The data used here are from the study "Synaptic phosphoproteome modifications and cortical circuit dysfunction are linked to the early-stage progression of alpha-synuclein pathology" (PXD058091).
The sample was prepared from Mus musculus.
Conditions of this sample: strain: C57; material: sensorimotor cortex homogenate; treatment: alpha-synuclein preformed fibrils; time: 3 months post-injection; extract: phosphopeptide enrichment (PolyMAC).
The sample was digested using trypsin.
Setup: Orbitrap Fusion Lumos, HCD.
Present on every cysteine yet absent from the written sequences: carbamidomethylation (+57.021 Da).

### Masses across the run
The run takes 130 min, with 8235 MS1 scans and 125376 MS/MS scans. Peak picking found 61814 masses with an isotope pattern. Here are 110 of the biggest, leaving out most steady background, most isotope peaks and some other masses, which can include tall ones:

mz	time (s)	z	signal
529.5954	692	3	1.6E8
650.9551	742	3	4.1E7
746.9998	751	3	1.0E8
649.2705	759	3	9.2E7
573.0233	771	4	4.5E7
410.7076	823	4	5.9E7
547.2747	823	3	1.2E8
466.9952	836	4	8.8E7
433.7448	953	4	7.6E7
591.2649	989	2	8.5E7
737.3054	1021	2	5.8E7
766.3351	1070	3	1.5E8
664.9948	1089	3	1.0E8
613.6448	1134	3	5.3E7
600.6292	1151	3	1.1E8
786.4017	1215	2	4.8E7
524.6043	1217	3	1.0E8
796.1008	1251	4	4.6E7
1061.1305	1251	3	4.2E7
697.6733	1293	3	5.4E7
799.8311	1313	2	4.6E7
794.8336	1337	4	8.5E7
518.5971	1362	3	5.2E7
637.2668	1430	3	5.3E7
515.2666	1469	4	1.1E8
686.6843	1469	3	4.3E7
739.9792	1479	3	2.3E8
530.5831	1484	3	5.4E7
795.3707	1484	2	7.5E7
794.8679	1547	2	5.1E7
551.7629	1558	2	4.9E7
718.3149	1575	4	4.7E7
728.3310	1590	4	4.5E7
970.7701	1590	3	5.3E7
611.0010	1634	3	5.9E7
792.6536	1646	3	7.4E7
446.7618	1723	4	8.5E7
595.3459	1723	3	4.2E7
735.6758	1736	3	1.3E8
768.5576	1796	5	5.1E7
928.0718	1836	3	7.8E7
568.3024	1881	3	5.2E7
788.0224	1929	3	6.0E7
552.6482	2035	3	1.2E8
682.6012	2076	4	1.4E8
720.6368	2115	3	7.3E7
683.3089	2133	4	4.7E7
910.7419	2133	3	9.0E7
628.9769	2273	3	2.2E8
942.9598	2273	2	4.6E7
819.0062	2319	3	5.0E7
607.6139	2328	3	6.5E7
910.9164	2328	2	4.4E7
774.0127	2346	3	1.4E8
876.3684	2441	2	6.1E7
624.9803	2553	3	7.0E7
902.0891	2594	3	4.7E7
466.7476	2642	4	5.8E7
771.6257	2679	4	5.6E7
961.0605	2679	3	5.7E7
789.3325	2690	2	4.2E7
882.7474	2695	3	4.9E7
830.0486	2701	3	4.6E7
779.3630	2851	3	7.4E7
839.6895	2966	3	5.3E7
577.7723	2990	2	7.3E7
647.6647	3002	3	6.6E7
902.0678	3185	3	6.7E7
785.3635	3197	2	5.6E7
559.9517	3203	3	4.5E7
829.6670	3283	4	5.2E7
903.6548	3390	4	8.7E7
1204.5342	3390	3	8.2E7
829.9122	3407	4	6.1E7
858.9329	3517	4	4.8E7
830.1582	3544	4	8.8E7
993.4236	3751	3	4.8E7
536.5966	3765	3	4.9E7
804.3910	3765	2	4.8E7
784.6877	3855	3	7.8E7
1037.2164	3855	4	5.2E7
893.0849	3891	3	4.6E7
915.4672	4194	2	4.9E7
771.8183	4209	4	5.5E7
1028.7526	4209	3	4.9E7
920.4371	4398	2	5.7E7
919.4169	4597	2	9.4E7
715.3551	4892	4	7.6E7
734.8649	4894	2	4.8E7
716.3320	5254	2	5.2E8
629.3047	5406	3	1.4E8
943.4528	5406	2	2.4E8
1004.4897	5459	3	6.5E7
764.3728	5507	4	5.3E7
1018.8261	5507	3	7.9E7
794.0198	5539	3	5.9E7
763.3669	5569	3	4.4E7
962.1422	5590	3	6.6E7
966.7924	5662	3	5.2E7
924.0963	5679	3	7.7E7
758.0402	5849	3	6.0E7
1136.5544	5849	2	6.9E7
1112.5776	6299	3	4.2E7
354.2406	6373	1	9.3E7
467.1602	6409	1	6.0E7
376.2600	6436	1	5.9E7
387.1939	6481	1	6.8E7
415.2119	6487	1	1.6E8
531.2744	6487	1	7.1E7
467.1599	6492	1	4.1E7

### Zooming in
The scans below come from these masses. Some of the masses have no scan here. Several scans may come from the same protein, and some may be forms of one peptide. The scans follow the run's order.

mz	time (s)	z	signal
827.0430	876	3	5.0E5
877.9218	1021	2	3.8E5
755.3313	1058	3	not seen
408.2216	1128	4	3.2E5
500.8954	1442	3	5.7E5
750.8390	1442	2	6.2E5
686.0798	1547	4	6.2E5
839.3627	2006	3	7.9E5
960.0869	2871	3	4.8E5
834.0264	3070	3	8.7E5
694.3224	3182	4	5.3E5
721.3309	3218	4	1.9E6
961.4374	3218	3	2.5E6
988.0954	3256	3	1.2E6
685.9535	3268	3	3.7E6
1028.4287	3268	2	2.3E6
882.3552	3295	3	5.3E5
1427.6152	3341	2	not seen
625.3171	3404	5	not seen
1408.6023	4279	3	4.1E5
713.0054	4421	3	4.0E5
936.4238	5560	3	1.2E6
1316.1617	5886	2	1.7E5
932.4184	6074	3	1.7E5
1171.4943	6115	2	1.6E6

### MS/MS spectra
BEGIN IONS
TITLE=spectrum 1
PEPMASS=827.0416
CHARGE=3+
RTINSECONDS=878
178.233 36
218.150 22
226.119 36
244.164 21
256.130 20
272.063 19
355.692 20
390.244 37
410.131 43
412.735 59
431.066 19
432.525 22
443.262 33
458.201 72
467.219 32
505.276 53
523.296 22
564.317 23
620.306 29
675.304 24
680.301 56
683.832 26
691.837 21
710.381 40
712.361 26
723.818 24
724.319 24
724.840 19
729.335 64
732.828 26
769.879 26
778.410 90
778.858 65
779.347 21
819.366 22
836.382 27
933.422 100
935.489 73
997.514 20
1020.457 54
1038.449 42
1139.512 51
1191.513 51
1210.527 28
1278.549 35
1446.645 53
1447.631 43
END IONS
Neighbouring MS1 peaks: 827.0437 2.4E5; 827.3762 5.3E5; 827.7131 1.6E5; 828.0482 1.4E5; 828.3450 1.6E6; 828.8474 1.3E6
Identified fragments:
| m/z | ion |
|---|---|
| 390.244 | y3 |
| 505.276 | y4 |
| 620.306 | y5 |
| 836.382 | y7 |
| 933.422 | y8 |
| 467.219 | y8++ |
| 1020.457 | y9 |
| 1191.513 | y11 |
| 1278.549 | y12 |
| 675.304 | y13++ |
| 1446.645 | y14 |
| 723.818 | y14++ |
| 778.858 | y15-H2O++ |
| 779.347 | y15-NH3++ |
| 710.381 | b8-H3PO4 |
| 355.692 | b8-H3PO4++ |
| 935.489 | b10-H3PO4 |
| 226.119 | internal PQ |
| 256.130 | internal PAS |
| 724.319 | y14++ isotope |
Suggested sequence: KLAAGAES(+79.97)PQPASGNSPSEDDRSK (confidence 90%)
Protein: Protein kinase C epsilon type (Prkce, P16054)

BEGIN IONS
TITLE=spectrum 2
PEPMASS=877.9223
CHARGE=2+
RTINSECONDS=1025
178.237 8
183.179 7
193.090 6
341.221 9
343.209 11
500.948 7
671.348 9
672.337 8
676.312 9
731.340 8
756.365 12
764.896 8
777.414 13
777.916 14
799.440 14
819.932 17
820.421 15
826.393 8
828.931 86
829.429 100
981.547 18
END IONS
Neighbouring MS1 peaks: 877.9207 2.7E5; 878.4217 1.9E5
Identified fragments:
| m/z | ion |
|---|---|
| 676.312 | y6 |
| 343.209 | b3 |
| 671.348 | b7 |
| 799.440 | b8 |
| 981.547 | b10-H3PO4 |
| 731.340 | b14-H2O++ |
| 828.931 | parent-H3PO4++ |
| 829.429 | parent-H3PO4++ isotope |
Suggested sequence: SVRGEAAKLS(+79.97)PSSEEK (confidence 90%)
Protein: DnaJ homolog subfamily B member 2 (Dnajb2, Q9QYI5)

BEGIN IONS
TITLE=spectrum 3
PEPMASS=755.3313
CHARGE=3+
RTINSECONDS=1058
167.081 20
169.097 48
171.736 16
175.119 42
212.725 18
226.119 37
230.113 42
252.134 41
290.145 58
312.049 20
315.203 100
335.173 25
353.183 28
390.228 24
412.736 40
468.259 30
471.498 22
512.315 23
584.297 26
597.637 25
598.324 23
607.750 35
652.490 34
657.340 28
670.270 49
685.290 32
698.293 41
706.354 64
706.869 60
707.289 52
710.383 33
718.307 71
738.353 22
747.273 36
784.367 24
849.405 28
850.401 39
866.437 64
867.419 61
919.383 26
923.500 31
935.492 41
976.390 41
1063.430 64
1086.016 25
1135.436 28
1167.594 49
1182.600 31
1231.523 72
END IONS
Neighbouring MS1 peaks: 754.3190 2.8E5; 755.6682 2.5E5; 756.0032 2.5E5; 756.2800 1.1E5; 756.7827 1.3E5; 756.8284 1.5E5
Against scan 1, the neutral mass is about 215.13 Da lighter. Moved by the same mass: scan 1's y3 to 175.119 (y1 here), y4 to 290.145 (y2 here), y8 to 718.307 (y6 here), y11 to 976.390 (y9 here), y12 to 1063.430 (y10 here).
Identified fragments:
| m/z | ion |
|---|---|
| 175.119 | y1 |
| 290.145 | y2 |
| 718.307 | y6 |
| 919.383 | y8 |
| 976.390 | y9 |
| 1063.430 | y10 |
| 1231.523 | y12 |
| 512.315 | b6 |
| 607.750 | y12-NH3++ |
| 710.383 | b8-H3PO4 |
| 935.492 | b10-H3PO4 |
| 468.259 | b10-H3PO4++ |
Suggested sequence: KLAAGAES(+79.97)PQPASGNSPSEDDR (confidence 90%)
Protein: Protein kinase C epsilon type (Prkce, P16054)

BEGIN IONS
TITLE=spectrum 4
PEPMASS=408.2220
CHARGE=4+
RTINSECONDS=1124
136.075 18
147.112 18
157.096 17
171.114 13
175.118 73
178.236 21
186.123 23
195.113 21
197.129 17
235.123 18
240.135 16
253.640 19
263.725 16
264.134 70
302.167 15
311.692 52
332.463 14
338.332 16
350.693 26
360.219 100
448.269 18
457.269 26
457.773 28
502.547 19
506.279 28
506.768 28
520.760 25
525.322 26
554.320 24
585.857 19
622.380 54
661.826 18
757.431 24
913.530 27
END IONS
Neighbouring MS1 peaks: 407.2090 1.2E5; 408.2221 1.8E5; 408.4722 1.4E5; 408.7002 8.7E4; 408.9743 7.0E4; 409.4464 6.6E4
Identified fragments:
| m/z | ion |
|---|---|
| 175.118 | y1 |
| 525.322 | y4 |
| 622.380 | y5 |
| 311.692 | y5++ |
| 360.219 | y6++ |
| 913.530 | y8 |
| 457.269 | y8++ |
| 554.320 | y10++ |
| 171.114 | b2 |
| 186.123 | internal GK |
| 195.113 | internal PP |
| 457.773 | y8++ isotope |
Suggested sequence: IGGKS(+79.97)PPPPPPPPRR (confidence 99%)
Protein: Sickle tail protein (Skt, A2AQ25)

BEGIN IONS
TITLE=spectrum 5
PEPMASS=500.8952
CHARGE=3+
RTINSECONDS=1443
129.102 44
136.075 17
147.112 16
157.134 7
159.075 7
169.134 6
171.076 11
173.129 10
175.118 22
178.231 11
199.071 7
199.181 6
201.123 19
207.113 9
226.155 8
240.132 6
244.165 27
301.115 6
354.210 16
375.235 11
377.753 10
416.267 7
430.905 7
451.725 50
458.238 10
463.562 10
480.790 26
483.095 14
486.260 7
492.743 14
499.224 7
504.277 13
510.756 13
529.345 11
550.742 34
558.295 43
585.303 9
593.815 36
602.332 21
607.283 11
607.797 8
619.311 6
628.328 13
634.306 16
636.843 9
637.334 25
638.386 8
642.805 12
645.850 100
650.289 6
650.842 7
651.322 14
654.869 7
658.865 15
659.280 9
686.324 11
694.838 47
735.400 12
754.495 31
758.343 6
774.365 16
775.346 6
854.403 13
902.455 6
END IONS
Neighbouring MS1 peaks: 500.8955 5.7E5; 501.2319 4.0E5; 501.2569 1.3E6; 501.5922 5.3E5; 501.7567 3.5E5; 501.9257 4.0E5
Identified fragments:
| m/z | ion |
|---|---|
| 175.118 | y1 |
| 375.235 | y3 |
| 504.277 | y4 |
| 619.311 | y5 |
| 550.742 | y9++ |
| 607.283 | y10++ |
| 642.805 | y11++ |
| 686.324 | y12++ |
| 486.260 | y4-H2O |
| 458.238 | y8-H3PO4++ |
| 558.295 | y10-H3PO4++ |
| 593.815 | y11-H3PO4++ |
| 637.334 | y12-H3PO4++ |
| 199.071 | b2-H2O |
Suggested sequence: ESALSRAS(+79.97)DESLR (confidence 85%); or ESALS(+79.97)RASDESLR (confidence 10%)
Protein: Sodium-dependent phosphate transporter 2 (Slc20a2, Q80UP8)

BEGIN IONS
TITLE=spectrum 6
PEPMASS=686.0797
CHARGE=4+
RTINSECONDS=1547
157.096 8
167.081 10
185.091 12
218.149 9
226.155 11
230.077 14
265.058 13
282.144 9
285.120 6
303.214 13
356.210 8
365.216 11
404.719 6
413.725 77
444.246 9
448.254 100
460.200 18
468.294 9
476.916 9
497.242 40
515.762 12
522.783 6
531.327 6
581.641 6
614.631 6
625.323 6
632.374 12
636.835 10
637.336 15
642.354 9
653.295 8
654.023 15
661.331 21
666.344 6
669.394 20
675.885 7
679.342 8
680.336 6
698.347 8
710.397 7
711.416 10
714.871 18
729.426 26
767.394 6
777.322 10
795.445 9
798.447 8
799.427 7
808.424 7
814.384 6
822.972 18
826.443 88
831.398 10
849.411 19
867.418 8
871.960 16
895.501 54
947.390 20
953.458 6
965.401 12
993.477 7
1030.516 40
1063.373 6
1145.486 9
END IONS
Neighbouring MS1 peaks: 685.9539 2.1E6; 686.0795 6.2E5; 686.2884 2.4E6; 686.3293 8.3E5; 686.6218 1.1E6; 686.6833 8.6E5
Identified fragments:
| m/z | ion |
|---|---|
| 632.374 | y5 |
| 1030.516 | y9 |
| 515.762 | y9++ |
| 666.344 | y12++ |
| 714.871 | y13++ |
| 476.916 | y13+++ |
| 230.077 | b3 |
| 1145.486 | b11 |
Suggested sequence: GGDMSEEKPVDPAPTTVPDGENKKDK (confidence 60%); or something unlisted (confidence 40%)
Protein: Thioredoxin-related transmembrane protein 2 (Tmx2, Q9D710), if the peptide is right

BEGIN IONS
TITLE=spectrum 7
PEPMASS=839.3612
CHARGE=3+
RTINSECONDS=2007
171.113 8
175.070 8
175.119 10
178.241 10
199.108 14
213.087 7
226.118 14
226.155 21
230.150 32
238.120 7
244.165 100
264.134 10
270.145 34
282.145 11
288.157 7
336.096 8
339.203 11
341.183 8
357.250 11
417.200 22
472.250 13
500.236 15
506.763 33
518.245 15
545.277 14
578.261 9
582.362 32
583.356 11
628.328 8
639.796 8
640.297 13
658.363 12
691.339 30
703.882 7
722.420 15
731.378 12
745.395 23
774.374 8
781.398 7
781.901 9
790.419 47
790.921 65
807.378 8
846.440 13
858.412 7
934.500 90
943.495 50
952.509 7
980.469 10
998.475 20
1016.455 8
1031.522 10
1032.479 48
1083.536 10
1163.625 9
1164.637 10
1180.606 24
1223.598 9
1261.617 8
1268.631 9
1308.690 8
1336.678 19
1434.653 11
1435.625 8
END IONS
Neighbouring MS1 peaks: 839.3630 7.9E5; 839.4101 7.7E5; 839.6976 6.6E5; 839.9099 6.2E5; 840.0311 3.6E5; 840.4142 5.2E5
Identified fragments:
| m/z | ion |
|---|---|
| 175.119 | y1 |
| 545.277 | y5 |
| 658.363 | y6 |
| 745.395 | y7 |
| 846.440 | y8 |
| 943.495 | y9 |
| 472.250 | y9++ |
| 639.796 | y12++ |
| 341.183 | b4 |
| 506.763 | y10-H3PO4++ |
| 1180.606 | y12-H3PO4 |
| 731.378 | y15-H3PO4++ |
Suggested sequence: AAPTTSSSSS(+79.97)PPSPAS(+79.97)PTSLNQGAR (confidence 40%); or AAPTTS(+79.97)SSSSPPSPAS(+79.97)PTSLNQGAR (confidence 10%); or AAPTTSS(+79.97)SSSPPSPAS(+79.97)PTSLNQGAR (confidence 10%); or AAPTTSSS(+79.97)SSPPSPAS(+79.97)PTSLNQGAR (confidence 10%); or something unlisted (confidence 30%)
Protein: Sickle tail protein (Skt, A2AQ25), if the peptide is right

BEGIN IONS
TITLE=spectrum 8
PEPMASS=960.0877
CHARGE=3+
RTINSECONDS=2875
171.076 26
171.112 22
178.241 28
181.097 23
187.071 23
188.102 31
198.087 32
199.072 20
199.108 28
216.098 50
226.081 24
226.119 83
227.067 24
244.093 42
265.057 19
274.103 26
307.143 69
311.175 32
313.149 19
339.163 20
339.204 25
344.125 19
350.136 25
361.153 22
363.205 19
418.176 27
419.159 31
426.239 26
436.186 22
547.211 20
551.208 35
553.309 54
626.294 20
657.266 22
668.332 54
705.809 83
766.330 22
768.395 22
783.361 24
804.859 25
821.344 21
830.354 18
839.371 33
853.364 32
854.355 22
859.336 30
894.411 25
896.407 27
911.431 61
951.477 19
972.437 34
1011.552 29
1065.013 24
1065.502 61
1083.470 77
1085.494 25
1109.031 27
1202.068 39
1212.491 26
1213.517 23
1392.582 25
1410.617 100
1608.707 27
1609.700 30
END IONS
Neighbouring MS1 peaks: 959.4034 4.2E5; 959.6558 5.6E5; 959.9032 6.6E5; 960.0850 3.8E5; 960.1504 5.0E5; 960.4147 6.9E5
Identified fragments:
| m/z | ion |
|---|---|
| 199.108 | y3++ |
| 553.309 | y4 |
| 668.332 | y5 |
| 783.361 | y6 |
| 911.431 | y7 |
| 1083.470 | y9 |
| 1410.617 | y12 |
| 705.809 | y12++ |
| 1608.707 | y14 |
| 804.859 | y14++ |
| 216.098 | b2 |
| 436.186 | b4 |
| 766.330 | y6-NH3 |
| 839.371 | y15-H3PO4++ |
| 1065.013 | y19-H3PO4++ |
| 1213.517 | y21-NH3++ |
| 198.087 | b2-H2O |
| 199.072 | b2-NH3 |
| 361.153 | b3-H2O |
| 418.176 | b4-H2O |
| 419.159 | b4-NH3 |
| 547.211 | b5-H2O |
| 972.437 | b9-H2O |
| 188.102 | a2 |
| 187.071 | internal GE |
| 226.119 | internal PQ |
| 244.093 | internal DQ |
| 265.057 | internal S(+79.97)P |
| 274.103 | internal GES |
| 313.149 | internal SPQ |
| 339.204 | internal PQL |
| 350.136 | internal YGE |
| 1609.700 | y14 isotope |
Suggested sequence: QSYGESPQLLS(+79.97)PTPTEGDQDDRSYK (confidence 99%)
Protein: Isoform 4 of Actin-binding LIM protein 2 (Ablim2, Q8BL65-4) (or a close relative)

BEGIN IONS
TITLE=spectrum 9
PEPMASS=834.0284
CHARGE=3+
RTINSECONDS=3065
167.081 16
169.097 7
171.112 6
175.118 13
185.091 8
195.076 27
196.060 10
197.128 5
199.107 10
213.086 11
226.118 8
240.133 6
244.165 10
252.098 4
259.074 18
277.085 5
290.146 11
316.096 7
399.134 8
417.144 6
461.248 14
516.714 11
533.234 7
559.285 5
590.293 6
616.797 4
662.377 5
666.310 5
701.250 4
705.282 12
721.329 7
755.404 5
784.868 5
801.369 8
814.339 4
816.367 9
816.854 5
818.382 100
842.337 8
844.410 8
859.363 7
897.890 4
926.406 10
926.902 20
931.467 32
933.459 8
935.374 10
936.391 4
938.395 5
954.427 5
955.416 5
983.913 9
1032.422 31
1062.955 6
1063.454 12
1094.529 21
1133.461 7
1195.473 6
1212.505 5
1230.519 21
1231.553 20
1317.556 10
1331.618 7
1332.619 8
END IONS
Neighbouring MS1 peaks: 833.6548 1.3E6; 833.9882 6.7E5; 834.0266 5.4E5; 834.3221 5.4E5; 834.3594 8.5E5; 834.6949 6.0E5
Compared with scan 8, this peptide measures about 378.18 Da lighter. Shifted by that mass, divided by the ion's charge: that scan's y5 to 290.146 (y2 here), y9 to 705.282 (y6 here), y12 to 1032.422 (y9 here), y12++ to 516.714 (y9++ here), y14 to 1230.519 (y11 here).
Identified fragments:
| m/z | ion |
|---|---|
| 175.118 | y1 |
| 290.146 | y2 |
| 533.234 | y4 |
| 705.282 | y6 |
| 935.374 | y8 |
| 1032.422 | y9 |
| 516.714 | y9++ |
| 1133.461 | y10 |
| 1230.519 | y11 |
| 1317.556 | y12 |
| 1212.505 | y11-H2O |
| 859.363 | b8-H3PO4 |
| 801.369 | parent-H3PO4+++ |
Suggested sequence: QSYGES(+79.97)PQLLSPTPTEGDQDDR (confidence 70%); or QS(+79.97)YGESPQLLSPTPTEGDQDDR (confidence 10%); or QSYGESPQLLS(+79.97)PTPTEGDQDDR (confidence 5%); or something unlisted (confidence 15%)
Protein: Isoform 4 of Actin-binding LIM protein 2 (Ablim2, Q8BL65-4) (or a close relative)

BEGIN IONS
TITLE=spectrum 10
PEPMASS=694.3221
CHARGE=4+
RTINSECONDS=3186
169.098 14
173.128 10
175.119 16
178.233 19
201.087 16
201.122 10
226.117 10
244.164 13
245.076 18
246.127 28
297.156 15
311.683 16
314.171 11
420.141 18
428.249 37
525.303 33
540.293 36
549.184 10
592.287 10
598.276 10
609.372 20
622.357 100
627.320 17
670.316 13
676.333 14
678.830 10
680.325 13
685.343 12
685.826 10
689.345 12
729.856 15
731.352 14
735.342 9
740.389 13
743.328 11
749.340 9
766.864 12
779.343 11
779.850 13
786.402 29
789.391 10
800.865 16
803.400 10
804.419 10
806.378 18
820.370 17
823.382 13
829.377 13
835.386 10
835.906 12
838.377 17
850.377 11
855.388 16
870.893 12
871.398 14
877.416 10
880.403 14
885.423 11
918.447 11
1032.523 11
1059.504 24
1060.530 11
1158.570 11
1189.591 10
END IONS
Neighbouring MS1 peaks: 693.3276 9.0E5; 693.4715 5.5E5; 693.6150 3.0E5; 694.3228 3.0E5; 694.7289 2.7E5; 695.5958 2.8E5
Identified fragments:
| m/z | ion |
|---|---|
| 428.249 | y4 |
| 525.303 | y5 |
| 622.357 | y6 |
| 311.683 | y6++ |
| 1059.504 | b9 |
| 1158.570 | b10 |
| 314.171 | y3-NH3 |
| 804.419 | y8-NH3 |
| 678.830 | b12-H3PO4++ |
| 800.865 | b14-H3PO4++ |
| 226.117 | internal GPA |
| 297.156 | internal PAQ |
Suggested sequence: FPVREDLSDVT(+79.97)DEDTGPAQPPPPSK (confidence 55%); or FPVREDLSDVTDEDT(+79.97)GPAQPPPPSK (confidence 30%); or something unlisted (confidence 15%)
Protein: Rab-like protein 6 (Rabl6, Q5U3K5)

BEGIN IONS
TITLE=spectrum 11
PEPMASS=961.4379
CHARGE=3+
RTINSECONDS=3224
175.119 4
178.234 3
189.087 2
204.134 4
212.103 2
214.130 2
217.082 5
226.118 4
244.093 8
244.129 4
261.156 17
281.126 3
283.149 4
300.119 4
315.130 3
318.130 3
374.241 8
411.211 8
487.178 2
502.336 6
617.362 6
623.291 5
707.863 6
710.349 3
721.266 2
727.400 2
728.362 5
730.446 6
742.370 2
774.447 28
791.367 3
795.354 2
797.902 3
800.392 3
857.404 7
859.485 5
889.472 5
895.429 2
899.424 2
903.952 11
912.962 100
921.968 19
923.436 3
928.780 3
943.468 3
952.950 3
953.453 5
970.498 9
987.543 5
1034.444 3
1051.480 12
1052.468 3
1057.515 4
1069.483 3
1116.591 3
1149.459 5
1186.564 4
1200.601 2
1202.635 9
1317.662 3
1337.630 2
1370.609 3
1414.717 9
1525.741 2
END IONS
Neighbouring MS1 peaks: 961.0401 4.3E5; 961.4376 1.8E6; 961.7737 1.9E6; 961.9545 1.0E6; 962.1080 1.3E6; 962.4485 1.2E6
Identified fragments:
| m/z | ion |
|---|---|
| 204.134 | y2 |
| 261.156 | y3 |
| 374.241 | y4 |
| 502.336 | y5 |
| 617.362 | y6 |
| 730.446 | y7 |
| 859.485 | y8 |
| 987.543 | y9 |
| 1116.591 | y10 |
| 1317.662 | y12 |
| 1414.717 | y13 |
| 707.863 | y13++ |
| 791.367 | y14++ |
| 244.093 | b3 |
| 315.130 | b4 |
| 487.178 | b6 |
| 728.362 | b8 |
| 857.404 | b9 |
| 1057.515 | b11 |
| 1186.564 | b12 |
| 244.129 | y3-NH3 |
| 742.370 | y14-H3PO4++ |
| 710.349 | b8-H2O |
| 953.453 | b10-NH3 |
| 1370.609 | b14-H3PO4 |
| 928.780 | parent-H3PO4+++ |
Suggested sequence: GDAAGDKLELSEDS(+79.97)PNSEQELDKIGGK (confidence 99%)
Protein: Sickle tail protein (Skt, A2AQ25)

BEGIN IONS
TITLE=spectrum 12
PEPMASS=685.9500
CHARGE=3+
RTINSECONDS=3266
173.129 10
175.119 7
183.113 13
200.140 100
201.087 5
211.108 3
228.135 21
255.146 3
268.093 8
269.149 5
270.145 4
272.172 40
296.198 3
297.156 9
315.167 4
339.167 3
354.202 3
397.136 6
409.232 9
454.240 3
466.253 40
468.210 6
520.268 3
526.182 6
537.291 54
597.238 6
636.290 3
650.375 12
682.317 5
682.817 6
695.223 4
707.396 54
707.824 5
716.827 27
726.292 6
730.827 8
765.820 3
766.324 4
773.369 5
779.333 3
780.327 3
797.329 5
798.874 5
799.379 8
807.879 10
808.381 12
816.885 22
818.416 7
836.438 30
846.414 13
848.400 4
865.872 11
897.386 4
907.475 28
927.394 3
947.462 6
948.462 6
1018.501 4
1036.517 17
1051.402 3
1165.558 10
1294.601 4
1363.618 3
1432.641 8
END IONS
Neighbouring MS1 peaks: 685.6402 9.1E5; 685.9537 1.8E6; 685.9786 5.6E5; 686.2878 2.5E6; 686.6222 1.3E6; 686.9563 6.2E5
Identified fragments:
| m/z | ion |
|---|---|
| 175.119 | y1 |
| 272.172 | y2 |
| 409.232 | y3 |
| 466.253 | y4 |
| 537.291 | y5 |
| 269.149 | y5++ |
| 650.375 | y6 |
| 707.396 | y7 |
| 354.202 | y7++ |
| 836.438 | y8 |
| 907.475 | y9 |
| 454.240 | y9++ |
| 1036.517 | y10 |
| 1165.558 | y11 |
| 1294.601 | y12 |
| 228.135 | b2 |
| 315.167 | b3 |
| 255.146 | y2-NH3 |
| 520.268 | y5-NH3 |
| 1018.501 | y10-H2O |
| 1363.618 | y13-H3PO4 |
| 682.317 | y13-H3PO4++ |
| 765.820 | y14-H3PO4++ |
| 865.872 | y16-H3PO4++ |
| 211.108 | b2-NH3 |
| 297.156 | b3-H2O |
| 1051.402 | b9-H3PO4 |
| 200.140 | a2 |
| 201.087 | internal EA |
| 682.817 | y13-H3PO4++ isotope |
| 766.324 | y14-H3PO4++ isotope |
Suggested sequence: NISLS(+79.97)S(+79.97)EEEAEGLAGHPR (confidence 90%)
Protein: Rab-like protein 6 (Rabl6, Q5U3K5)

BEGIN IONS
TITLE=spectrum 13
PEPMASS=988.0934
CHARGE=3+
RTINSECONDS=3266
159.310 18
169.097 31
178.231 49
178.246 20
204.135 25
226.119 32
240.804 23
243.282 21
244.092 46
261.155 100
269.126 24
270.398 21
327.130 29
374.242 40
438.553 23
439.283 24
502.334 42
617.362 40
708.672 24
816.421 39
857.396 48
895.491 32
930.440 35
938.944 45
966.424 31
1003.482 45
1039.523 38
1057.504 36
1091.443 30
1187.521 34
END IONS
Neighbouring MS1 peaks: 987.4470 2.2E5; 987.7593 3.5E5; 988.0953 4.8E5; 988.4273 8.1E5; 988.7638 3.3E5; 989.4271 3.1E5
Identified fragments:
| m/z | ion |
|---|---|
| 204.135 | y2 |
| 261.155 | y3 |
| 374.242 | y4 |
| 502.334 | y5 |
| 617.362 | y6 |
| 244.092 | b3 |
| 857.396 | b9 |
| 1057.504 | b11 |
Suggested sequence: GDAAGDKLELSEDS(+79.97)PNS(+79.97)EQELDKIGGK (confidence 50%); or GDAAGDKLELS(+79.97)EDS(+79.97)PNSEQELDKIGGK (confidence 25%); or GDAAGDKLELS(+79.97)EDSPNS(+79.97)EQELDKIGGK (confidence 10%)
Protein: Sickle tail protein (Skt, A2AQ25)

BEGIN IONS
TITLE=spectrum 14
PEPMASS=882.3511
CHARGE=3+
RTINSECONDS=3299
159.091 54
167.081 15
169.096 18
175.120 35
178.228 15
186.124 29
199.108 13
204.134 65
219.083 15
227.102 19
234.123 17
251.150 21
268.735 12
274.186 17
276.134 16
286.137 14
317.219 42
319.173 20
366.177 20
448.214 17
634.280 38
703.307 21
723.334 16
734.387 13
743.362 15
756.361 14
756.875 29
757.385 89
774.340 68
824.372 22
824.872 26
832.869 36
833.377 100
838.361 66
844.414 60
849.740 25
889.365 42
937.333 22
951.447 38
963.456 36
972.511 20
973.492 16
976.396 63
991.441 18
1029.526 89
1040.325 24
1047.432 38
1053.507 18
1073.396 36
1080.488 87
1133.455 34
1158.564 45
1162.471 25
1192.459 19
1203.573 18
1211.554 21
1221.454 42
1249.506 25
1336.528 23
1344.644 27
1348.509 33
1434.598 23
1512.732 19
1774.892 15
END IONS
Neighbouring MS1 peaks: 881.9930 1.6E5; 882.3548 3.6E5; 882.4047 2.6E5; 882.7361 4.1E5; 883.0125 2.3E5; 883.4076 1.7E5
Identified fragments:
| m/z | ion |
|---|---|
| 175.120 | y1 |
| 319.173 | y3 |
| 448.214 | y4 |
| 634.280 | y6 |
| 251.150 | b2 |
| 366.177 | b3 |
| 723.334 | b6 |
| 838.361 | b7 |
| 951.447 | b8 |
| 1080.488 | b9 |
| 1192.459 | b22++ |
| 703.307 | y7-H3PO4 |
| 774.340 | y8-H3PO4 |
| 889.365 | y9-H3PO4 |
| 976.396 | y10-H3PO4 |
| 1047.432 | y11-H3PO4 |
| 1162.471 | y12-H3PO4 |
| 1249.506 | y13-H3PO4 |
| 1336.528 | y14-H3PO4 |
Suggested sequence: IHDLEDDLEMSSDASDAS(+79.97)GEEGSR (confidence 90%)
Protein: General transcription factor IIF subunit 1 (Gtf2f1, Q3THK3)

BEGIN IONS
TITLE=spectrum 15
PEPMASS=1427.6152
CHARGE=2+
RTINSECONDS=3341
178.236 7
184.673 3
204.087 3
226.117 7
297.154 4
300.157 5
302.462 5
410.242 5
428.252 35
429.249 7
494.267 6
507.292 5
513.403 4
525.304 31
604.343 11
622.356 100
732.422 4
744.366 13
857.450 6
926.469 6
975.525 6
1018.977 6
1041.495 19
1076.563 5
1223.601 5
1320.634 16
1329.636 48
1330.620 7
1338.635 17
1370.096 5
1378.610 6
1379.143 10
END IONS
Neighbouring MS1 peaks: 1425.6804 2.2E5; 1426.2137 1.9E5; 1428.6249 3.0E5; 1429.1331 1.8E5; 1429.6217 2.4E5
Identified fragments:
| m/z | ion |
|---|---|
| 428.252 | y4 |
| 525.304 | y5 |
| 622.356 | y6 |
| 975.525 | y10 |
| 1076.563 | y11 |
| 1320.634 | y13 |
| 744.366 | b6 |
| 857.450 | b7 |
| 410.242 | y4-H2O |
| 507.292 | y5-H2O |
| 604.343 | y6-H2O |
| 926.469 | b8-H3PO4 |
| 1041.495 | b9-H3PO4 |
| 1378.610 | parent-H3PO4++ |
| 226.117 | internal QP |
| 297.154 | internal PAQ |
Suggested sequence: FPVREDLS(+79.97)DVT(+79.97)DEDTGPAQPPPPSK (confidence 90%)
Protein: Rab-like protein 6 (Rabl6, Q5U3K5)

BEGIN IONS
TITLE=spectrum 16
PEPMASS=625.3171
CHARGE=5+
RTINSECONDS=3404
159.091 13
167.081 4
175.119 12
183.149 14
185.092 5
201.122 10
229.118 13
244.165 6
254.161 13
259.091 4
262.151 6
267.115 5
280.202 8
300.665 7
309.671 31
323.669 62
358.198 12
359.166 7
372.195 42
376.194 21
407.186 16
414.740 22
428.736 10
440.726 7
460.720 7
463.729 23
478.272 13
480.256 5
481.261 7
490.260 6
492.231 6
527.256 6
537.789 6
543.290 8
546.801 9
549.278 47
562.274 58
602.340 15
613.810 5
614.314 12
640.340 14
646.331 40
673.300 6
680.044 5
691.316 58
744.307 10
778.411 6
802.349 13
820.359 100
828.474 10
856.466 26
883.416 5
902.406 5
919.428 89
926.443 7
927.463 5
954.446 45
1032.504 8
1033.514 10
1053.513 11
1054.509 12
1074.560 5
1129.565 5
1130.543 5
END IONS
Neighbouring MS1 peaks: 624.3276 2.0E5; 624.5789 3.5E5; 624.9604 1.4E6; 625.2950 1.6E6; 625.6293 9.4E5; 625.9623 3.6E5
Identified fragments:
| m/z | ion |
|---|---|
| 175.119 | y1 |
| 262.151 | y2 |
| 543.290 | y5 |
| 640.340 | y6 |
| 1074.560 | y10 |
| 537.789 | y10++ |
| 778.411 | y15++ |
| 549.278 | b6 |
| 646.331 | b7 |
| 323.669 | b7++ |
| 372.195 | b8++ |
| 440.726 | b9++ |
| 490.260 | b10++ |
| 546.801 | b11++ |
| 480.256 | y9-H2O++ |
Suggested sequence: PGSVAHPPHVIPNS(+79.97)PPSTPVPHSLPPSPSR (confidence 80%); or PGSVAHPPHVIPNSPPST(+79.97)PVPHSLPPSPSR (confidence 5%); or something unlisted (confidence 15%)
Protein: Sickle tail protein (Skt, A2AQ25)

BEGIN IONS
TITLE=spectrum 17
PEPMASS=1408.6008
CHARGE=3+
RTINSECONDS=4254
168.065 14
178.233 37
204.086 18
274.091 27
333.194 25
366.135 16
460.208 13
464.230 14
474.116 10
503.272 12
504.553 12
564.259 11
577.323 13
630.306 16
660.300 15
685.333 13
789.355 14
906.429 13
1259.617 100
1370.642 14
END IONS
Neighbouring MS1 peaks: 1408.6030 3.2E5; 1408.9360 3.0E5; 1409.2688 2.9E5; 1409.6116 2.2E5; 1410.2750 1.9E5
Identified fragments:
| m/z | ion |
|---|---|
| 333.194 | y2 |
| 464.230 | y3 |
| 577.323 | y4 |
| 1259.617 | y10 |
| 630.306 | y10++ |
| 564.259 | b5 |
| 1370.642 | y11-NH3 |
| 685.333 | y11-H2O++ |
| 660.300 | b6-H2O |
| 789.355 | b7-NH3 |
Suggested sequence: YGTELNQGDMKPPSYDS(+79.97)DEGNETEVQPQQNSQLMWK (confidence 20%); or YGTELNQGDMKPPS(+79.97)YDSDEGNETEVQPQQNSQLMWK (confidence 20%); or YGTELNQGDMKPPSYDSDEGNET(+79.97)EVQPQQNSQLMWK (confidence 10%); or YGTELNQGDMKPPSY(+79.97)DSDEGNETEVQPQQNSQLMWK (confidence 5%); or something unlisted (confidence 45%)
Protein: Striatin (Strn, O55106), if the peptide is right

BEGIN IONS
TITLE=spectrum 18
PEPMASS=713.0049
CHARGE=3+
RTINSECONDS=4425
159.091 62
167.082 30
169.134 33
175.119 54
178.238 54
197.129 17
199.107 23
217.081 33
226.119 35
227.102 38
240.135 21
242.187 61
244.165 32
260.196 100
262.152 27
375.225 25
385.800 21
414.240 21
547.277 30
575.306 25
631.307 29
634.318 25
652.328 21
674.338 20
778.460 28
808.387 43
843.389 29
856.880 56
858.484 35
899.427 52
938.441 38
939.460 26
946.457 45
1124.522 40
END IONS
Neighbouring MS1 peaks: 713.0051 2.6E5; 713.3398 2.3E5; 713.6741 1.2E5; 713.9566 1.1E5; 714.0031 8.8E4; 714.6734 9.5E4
Identified fragments:
| m/z | ion |
|---|---|
| 260.196 | y2 |
| 375.225 | y3 |
| 575.306 | y5 |
| 938.441 | y8 |
| 1124.522 | y9 |
| 631.307 | y10++ |
| 808.387 | y13++ |
| 242.187 | b2 |
| 899.427 | y15-H3PO4++ |
| 169.134 | b3-H2O++ |
| 778.460 | b7-H3PO4 |
| 199.107 | internal PE-CO |
| 227.102 | internal PE |
| 159.091 | imm(W) |
Suggested sequence: LKIS(+79.97)PEQHWDFTAEDLK (confidence 99%)
Protein: Dual specificity mitogen-activated protein kinase kinase 4 (Map2k4, P47809)

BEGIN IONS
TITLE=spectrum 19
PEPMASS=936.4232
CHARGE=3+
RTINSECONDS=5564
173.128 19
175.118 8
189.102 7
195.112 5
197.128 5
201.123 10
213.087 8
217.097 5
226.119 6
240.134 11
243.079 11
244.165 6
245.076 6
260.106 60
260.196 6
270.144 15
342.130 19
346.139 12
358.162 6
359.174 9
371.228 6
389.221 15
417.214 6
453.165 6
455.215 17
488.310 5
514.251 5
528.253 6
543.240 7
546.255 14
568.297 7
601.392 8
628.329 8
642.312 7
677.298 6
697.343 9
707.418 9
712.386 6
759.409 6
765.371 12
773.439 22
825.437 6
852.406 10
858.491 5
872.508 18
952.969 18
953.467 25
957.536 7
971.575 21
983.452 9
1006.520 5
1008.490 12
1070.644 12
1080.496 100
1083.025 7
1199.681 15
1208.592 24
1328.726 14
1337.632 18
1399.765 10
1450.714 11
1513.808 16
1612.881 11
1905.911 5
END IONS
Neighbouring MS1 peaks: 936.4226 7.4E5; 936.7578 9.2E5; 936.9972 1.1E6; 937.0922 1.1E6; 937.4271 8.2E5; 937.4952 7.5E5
Identified fragments:
| m/z | ion |
|---|---|
| 175.118 | y1 |
| 765.371 | y6 |
| 852.406 | y7 |
| 983.452 | y8 |
| 1080.496 | y9 |
| 1208.592 | y10 |
| 1337.632 | y11 |
| 1450.714 | y12 |
| 952.969 | y16++ |
| 201.123 | b2 |
| 1008.490 | y17-NH3++ |
| 270.144 | b3-H3PO4 |
| 417.214 | b4-H3PO4 |
| 546.255 | b5-H3PO4 |
| 677.298 | b6-H3PO4 |
| 173.128 | a2 |
| 342.130 | internal PDE |
| 358.162 | internal DEL |
| 371.228 | internal LEK |
| 455.215 | internal PDEL |
| 568.297 | internal PDELL |
| 697.343 | internal PDELLE |
| 953.467 | y16++ isotope |
Suggested sequence: SLS(+79.97)FEMQPDELLEKPMSPMQYAR (confidence 90%); or S(+79.97)LSFEMQPDELLEKPMSPMQYAR (confidence 10%)
Protein: Influenza virus NS1A-binding protein homolog (Ivns1abp, Q920Q8)
Likely interfering peptide: MQVNAEEVVVGDLVEIK, 2+, precursor 936.49. Ions: b2 260.106, y2 260.196, b3 359.174, y4 488.310, y5 601.392, y7 773.439, y8 872.508, y9 971.575, y10 1070.644, y11 1199.681, y12 1328.726, y13 1399.765, y14 1513.808, y15 1612.881

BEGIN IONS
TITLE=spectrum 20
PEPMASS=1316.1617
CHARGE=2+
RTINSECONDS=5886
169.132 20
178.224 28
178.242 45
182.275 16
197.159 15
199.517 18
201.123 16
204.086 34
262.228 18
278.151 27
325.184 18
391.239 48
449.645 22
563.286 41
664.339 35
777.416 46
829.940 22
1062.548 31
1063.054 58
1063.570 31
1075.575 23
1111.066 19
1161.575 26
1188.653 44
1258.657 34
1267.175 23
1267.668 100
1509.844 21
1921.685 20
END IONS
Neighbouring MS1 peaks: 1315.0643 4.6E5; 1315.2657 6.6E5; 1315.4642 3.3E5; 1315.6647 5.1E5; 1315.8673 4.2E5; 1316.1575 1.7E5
Identified fragments:
| m/z | ion |
|---|---|
| 278.151 | y2 |
| 391.239 | y3 |
| 563.286 | y5 |
| 664.339 | y6 |
| 777.416 | y7 |
| 1075.575 | y10 |
| 1188.653 | y11 |
| 1509.844 | y14 |
| 1062.548 | y20++ |
| 1161.575 | b11-H3PO4 |
| 1267.175 | parent-H3PO4++ |
| 1063.054 | y20++ isotope |
Suggested sequence: VLQS(+79.97)PVSSEDHAILQAVLTGDLMK (confidence 85%); or something unlisted (confidence 15%)
Protein: Diacylglycerol kinase iota (Dgki, D3YWQ0)

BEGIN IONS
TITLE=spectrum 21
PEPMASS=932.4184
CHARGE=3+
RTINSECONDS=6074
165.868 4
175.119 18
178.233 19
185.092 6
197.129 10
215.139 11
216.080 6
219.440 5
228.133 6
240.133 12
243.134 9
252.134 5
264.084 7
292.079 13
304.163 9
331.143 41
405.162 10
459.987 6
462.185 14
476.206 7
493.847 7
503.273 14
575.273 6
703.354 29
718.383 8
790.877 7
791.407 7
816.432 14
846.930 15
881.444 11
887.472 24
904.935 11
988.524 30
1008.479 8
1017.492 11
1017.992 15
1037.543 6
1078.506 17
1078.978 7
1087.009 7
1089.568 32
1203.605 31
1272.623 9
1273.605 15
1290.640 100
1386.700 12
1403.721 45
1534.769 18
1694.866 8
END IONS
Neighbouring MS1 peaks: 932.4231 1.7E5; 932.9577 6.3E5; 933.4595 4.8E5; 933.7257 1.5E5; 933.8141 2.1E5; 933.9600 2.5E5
Identified fragments: no assignments
Suggested sequence: no peptide assigned
Several fragments fit a peptide of similar m/z: AVCMLSNTTAIAEAWAR, 2+, precursor 932.96. Ions: y1 175.119, b3 331.143, b4 462.185, y4 503.273, y6 703.354, y7 816.432, y8 887.472, y9 988.524, y10 1089.568, y11 1203.605, y12 1290.640, y13 1403.721, y14 1534.769

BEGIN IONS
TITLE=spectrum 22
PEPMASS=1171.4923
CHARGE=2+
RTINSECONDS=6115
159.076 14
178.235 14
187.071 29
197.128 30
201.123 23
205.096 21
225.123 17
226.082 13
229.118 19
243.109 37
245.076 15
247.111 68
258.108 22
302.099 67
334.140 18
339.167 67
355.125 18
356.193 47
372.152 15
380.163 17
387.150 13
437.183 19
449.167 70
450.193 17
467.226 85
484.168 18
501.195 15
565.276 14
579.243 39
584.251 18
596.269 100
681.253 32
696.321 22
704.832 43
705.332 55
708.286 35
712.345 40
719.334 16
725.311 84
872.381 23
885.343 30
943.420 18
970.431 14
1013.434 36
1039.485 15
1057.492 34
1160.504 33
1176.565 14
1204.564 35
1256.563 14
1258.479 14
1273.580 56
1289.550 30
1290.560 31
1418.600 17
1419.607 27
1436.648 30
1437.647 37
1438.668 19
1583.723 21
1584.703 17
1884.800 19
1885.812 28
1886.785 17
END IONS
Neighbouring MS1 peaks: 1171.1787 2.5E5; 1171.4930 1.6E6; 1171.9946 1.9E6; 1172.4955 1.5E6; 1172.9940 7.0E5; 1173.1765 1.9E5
Identified fragments:
| m/z | ion |
|---|---|
| 247.111 | y2 |
| 225.123 | b2 |
| 339.167 | b3 |
| 467.226 | b4 |
| 596.269 | b5 |
| 725.311 | b6 |
| 872.381 | b7 |
| 1057.492 | b9 |
| 1204.564 | b10 |
| 579.243 | b5-NH3 |
| 708.286 | b6-NH3 |
| 1039.485 | b9-H2O |
| 1273.580 | b11-H3PO4 |
| 1436.648 | b12-H3PO4 |
| 1583.723 | b13-H3PO4 |
| 1884.800 | b16-H3PO4 |
| 197.128 | a2 |
| 1176.565 | a10 |
| 159.076 | internal GE-CO |
| 187.071 | internal GE |
| 201.123 | internal DL-CO |
| 205.096 | internal GF |
| 229.118 | internal DL |
| 243.109 | internal NQ |
| 245.076 | internal ED |
| 258.108 | internal QE |
| 302.099 | internal GED |
| 334.140 | internal FGE |
| 356.193 | internal INQ |
| 372.152 | internal NQE |
| 387.150 | internal QEE |
| 449.167 | internal FGED |
| 501.195 | internal NQEE |
| 1437.647 | b12-H3PO4 isotope |
| 1885.812 | b16-H3PO4 isotope |
Suggested sequence: (-17.03)-QINQEEFKGFS(+79.97)YFGEDLMP (confidence 99%)
Protein: Protein kinase C epsilon type (Prkce, P16054)

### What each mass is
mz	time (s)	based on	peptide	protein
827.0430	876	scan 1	KLAAGAES(+79.97)PQPASGNSPSEDDRSK	Prkce
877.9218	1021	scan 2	SVRGEAAKLS(+79.97)PSSEEK	Dnajb2
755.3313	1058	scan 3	KLAAGAES(+79.97)PQPASGNSPSEDDR	Prkce
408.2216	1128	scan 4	IGGKS(+79.97)PPPPPPPPRR	Skt
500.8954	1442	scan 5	ESALSRAS(+79.97)DESLR (site uncertain)	Slc20a2
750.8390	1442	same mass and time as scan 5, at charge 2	ESALSRAS(+79.97)DESLR (site uncertain)	Slc20a2
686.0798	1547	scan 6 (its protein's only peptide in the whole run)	GGDMSEEKPVDPAPTTVPDGENKKDK (uncertain)	Tmx2, if the peptide is right (rests on one peptide)
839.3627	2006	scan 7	AAPTTSSSSS(+79.97)PPSPAS(+79.97)PTSLNQGAR (only a guess)	Skt, if the peptide is right
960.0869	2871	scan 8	QSYGESPQLLS(+79.97)PTPTEGDQDDRSYK	Ablim2 (or a close relative)
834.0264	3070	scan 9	QSYGES(+79.97)PQLLSPTPTEGDQDDR (site uncertain)	Ablim2 (or a close relative)
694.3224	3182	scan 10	FPVREDLSDVT(+79.97)DEDTGPAQPPPPSK (site uncertain)	Rabl6
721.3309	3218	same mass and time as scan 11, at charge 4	GDAAGDKLELSEDS(+79.97)PNSEQELDKIGGK	Skt
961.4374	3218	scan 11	GDAAGDKLELSEDS(+79.97)PNSEQELDKIGGK	Skt
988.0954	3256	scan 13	GDAAGDKLELSEDS(+79.97)PNS(+79.97)EQELDKIGGK (site uncertain)	Skt
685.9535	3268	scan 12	NISLS(+79.97)S(+79.97)EEEAEGLAGHPR	Rabl6
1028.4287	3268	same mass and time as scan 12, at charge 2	NISLS(+79.97)S(+79.97)EEEAEGLAGHPR	Rabl6
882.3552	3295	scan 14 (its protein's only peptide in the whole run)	IHDLEDDLEMSSDASDAS(+79.97)GEEGSR	Gtf2f1 (rests on one peptide)
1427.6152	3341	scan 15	FPVREDLS(+79.97)DVT(+79.97)DEDTGPAQPPPPSK	Rabl6
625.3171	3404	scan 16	PGSVAHPPHVIPNS(+79.97)PPSTPVPHSLPPSPSR (site uncertain)	Skt
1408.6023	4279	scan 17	YGTELNQGDMKPPSYDS(+79.97)DEGNETEVQPQQNSQLMWK (only a guess)	Strn, if the peptide is right
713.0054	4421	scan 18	LKIS(+79.97)PEQHWDFTAEDLK	Map2k4
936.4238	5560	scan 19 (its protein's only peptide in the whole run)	SLS(+79.97)FEMQPDELLEKPMSPMQYAR (site uncertain)	Ivns1abp (rests on one peptide)
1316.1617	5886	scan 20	VLQS(+79.97)PVSSEDHAILQAVLTGDLMK	Dgki
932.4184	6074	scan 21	unknown	-
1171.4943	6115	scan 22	(-17.03)-QINQEEFKGFS(+79.97)YFGEDLMP	Prkce

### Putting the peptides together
- Scans 1, 3 and 22: 3 peptides of Protein kinase C epsilon type (Prkce, P16054). These scans cover residues 322-345 and 719-737 of its 737 residues.
- Scans 4, 11, 13 and 16: 3 peptides of Sickle tail protein (Skt, A2AQ25). These scans cover residues 300-329 and 1022-1059 of its 1946 residues. Scan 7 may belong here too.
- Scans 8 and 9: 2 peptides of Isoform 4 of Actin-binding LIM protein 2 (Ablim2, Q8BL65-4). These scans cover residues 346-370 of its 617 residues. Each could also come from a close relative.
- Scans 10, 12 and 15: 2 peptides of Rab-like protein 6 (Rabl6, Q5U3K5). These scans cover residues 478-495 and 587-611 of its 725 residues.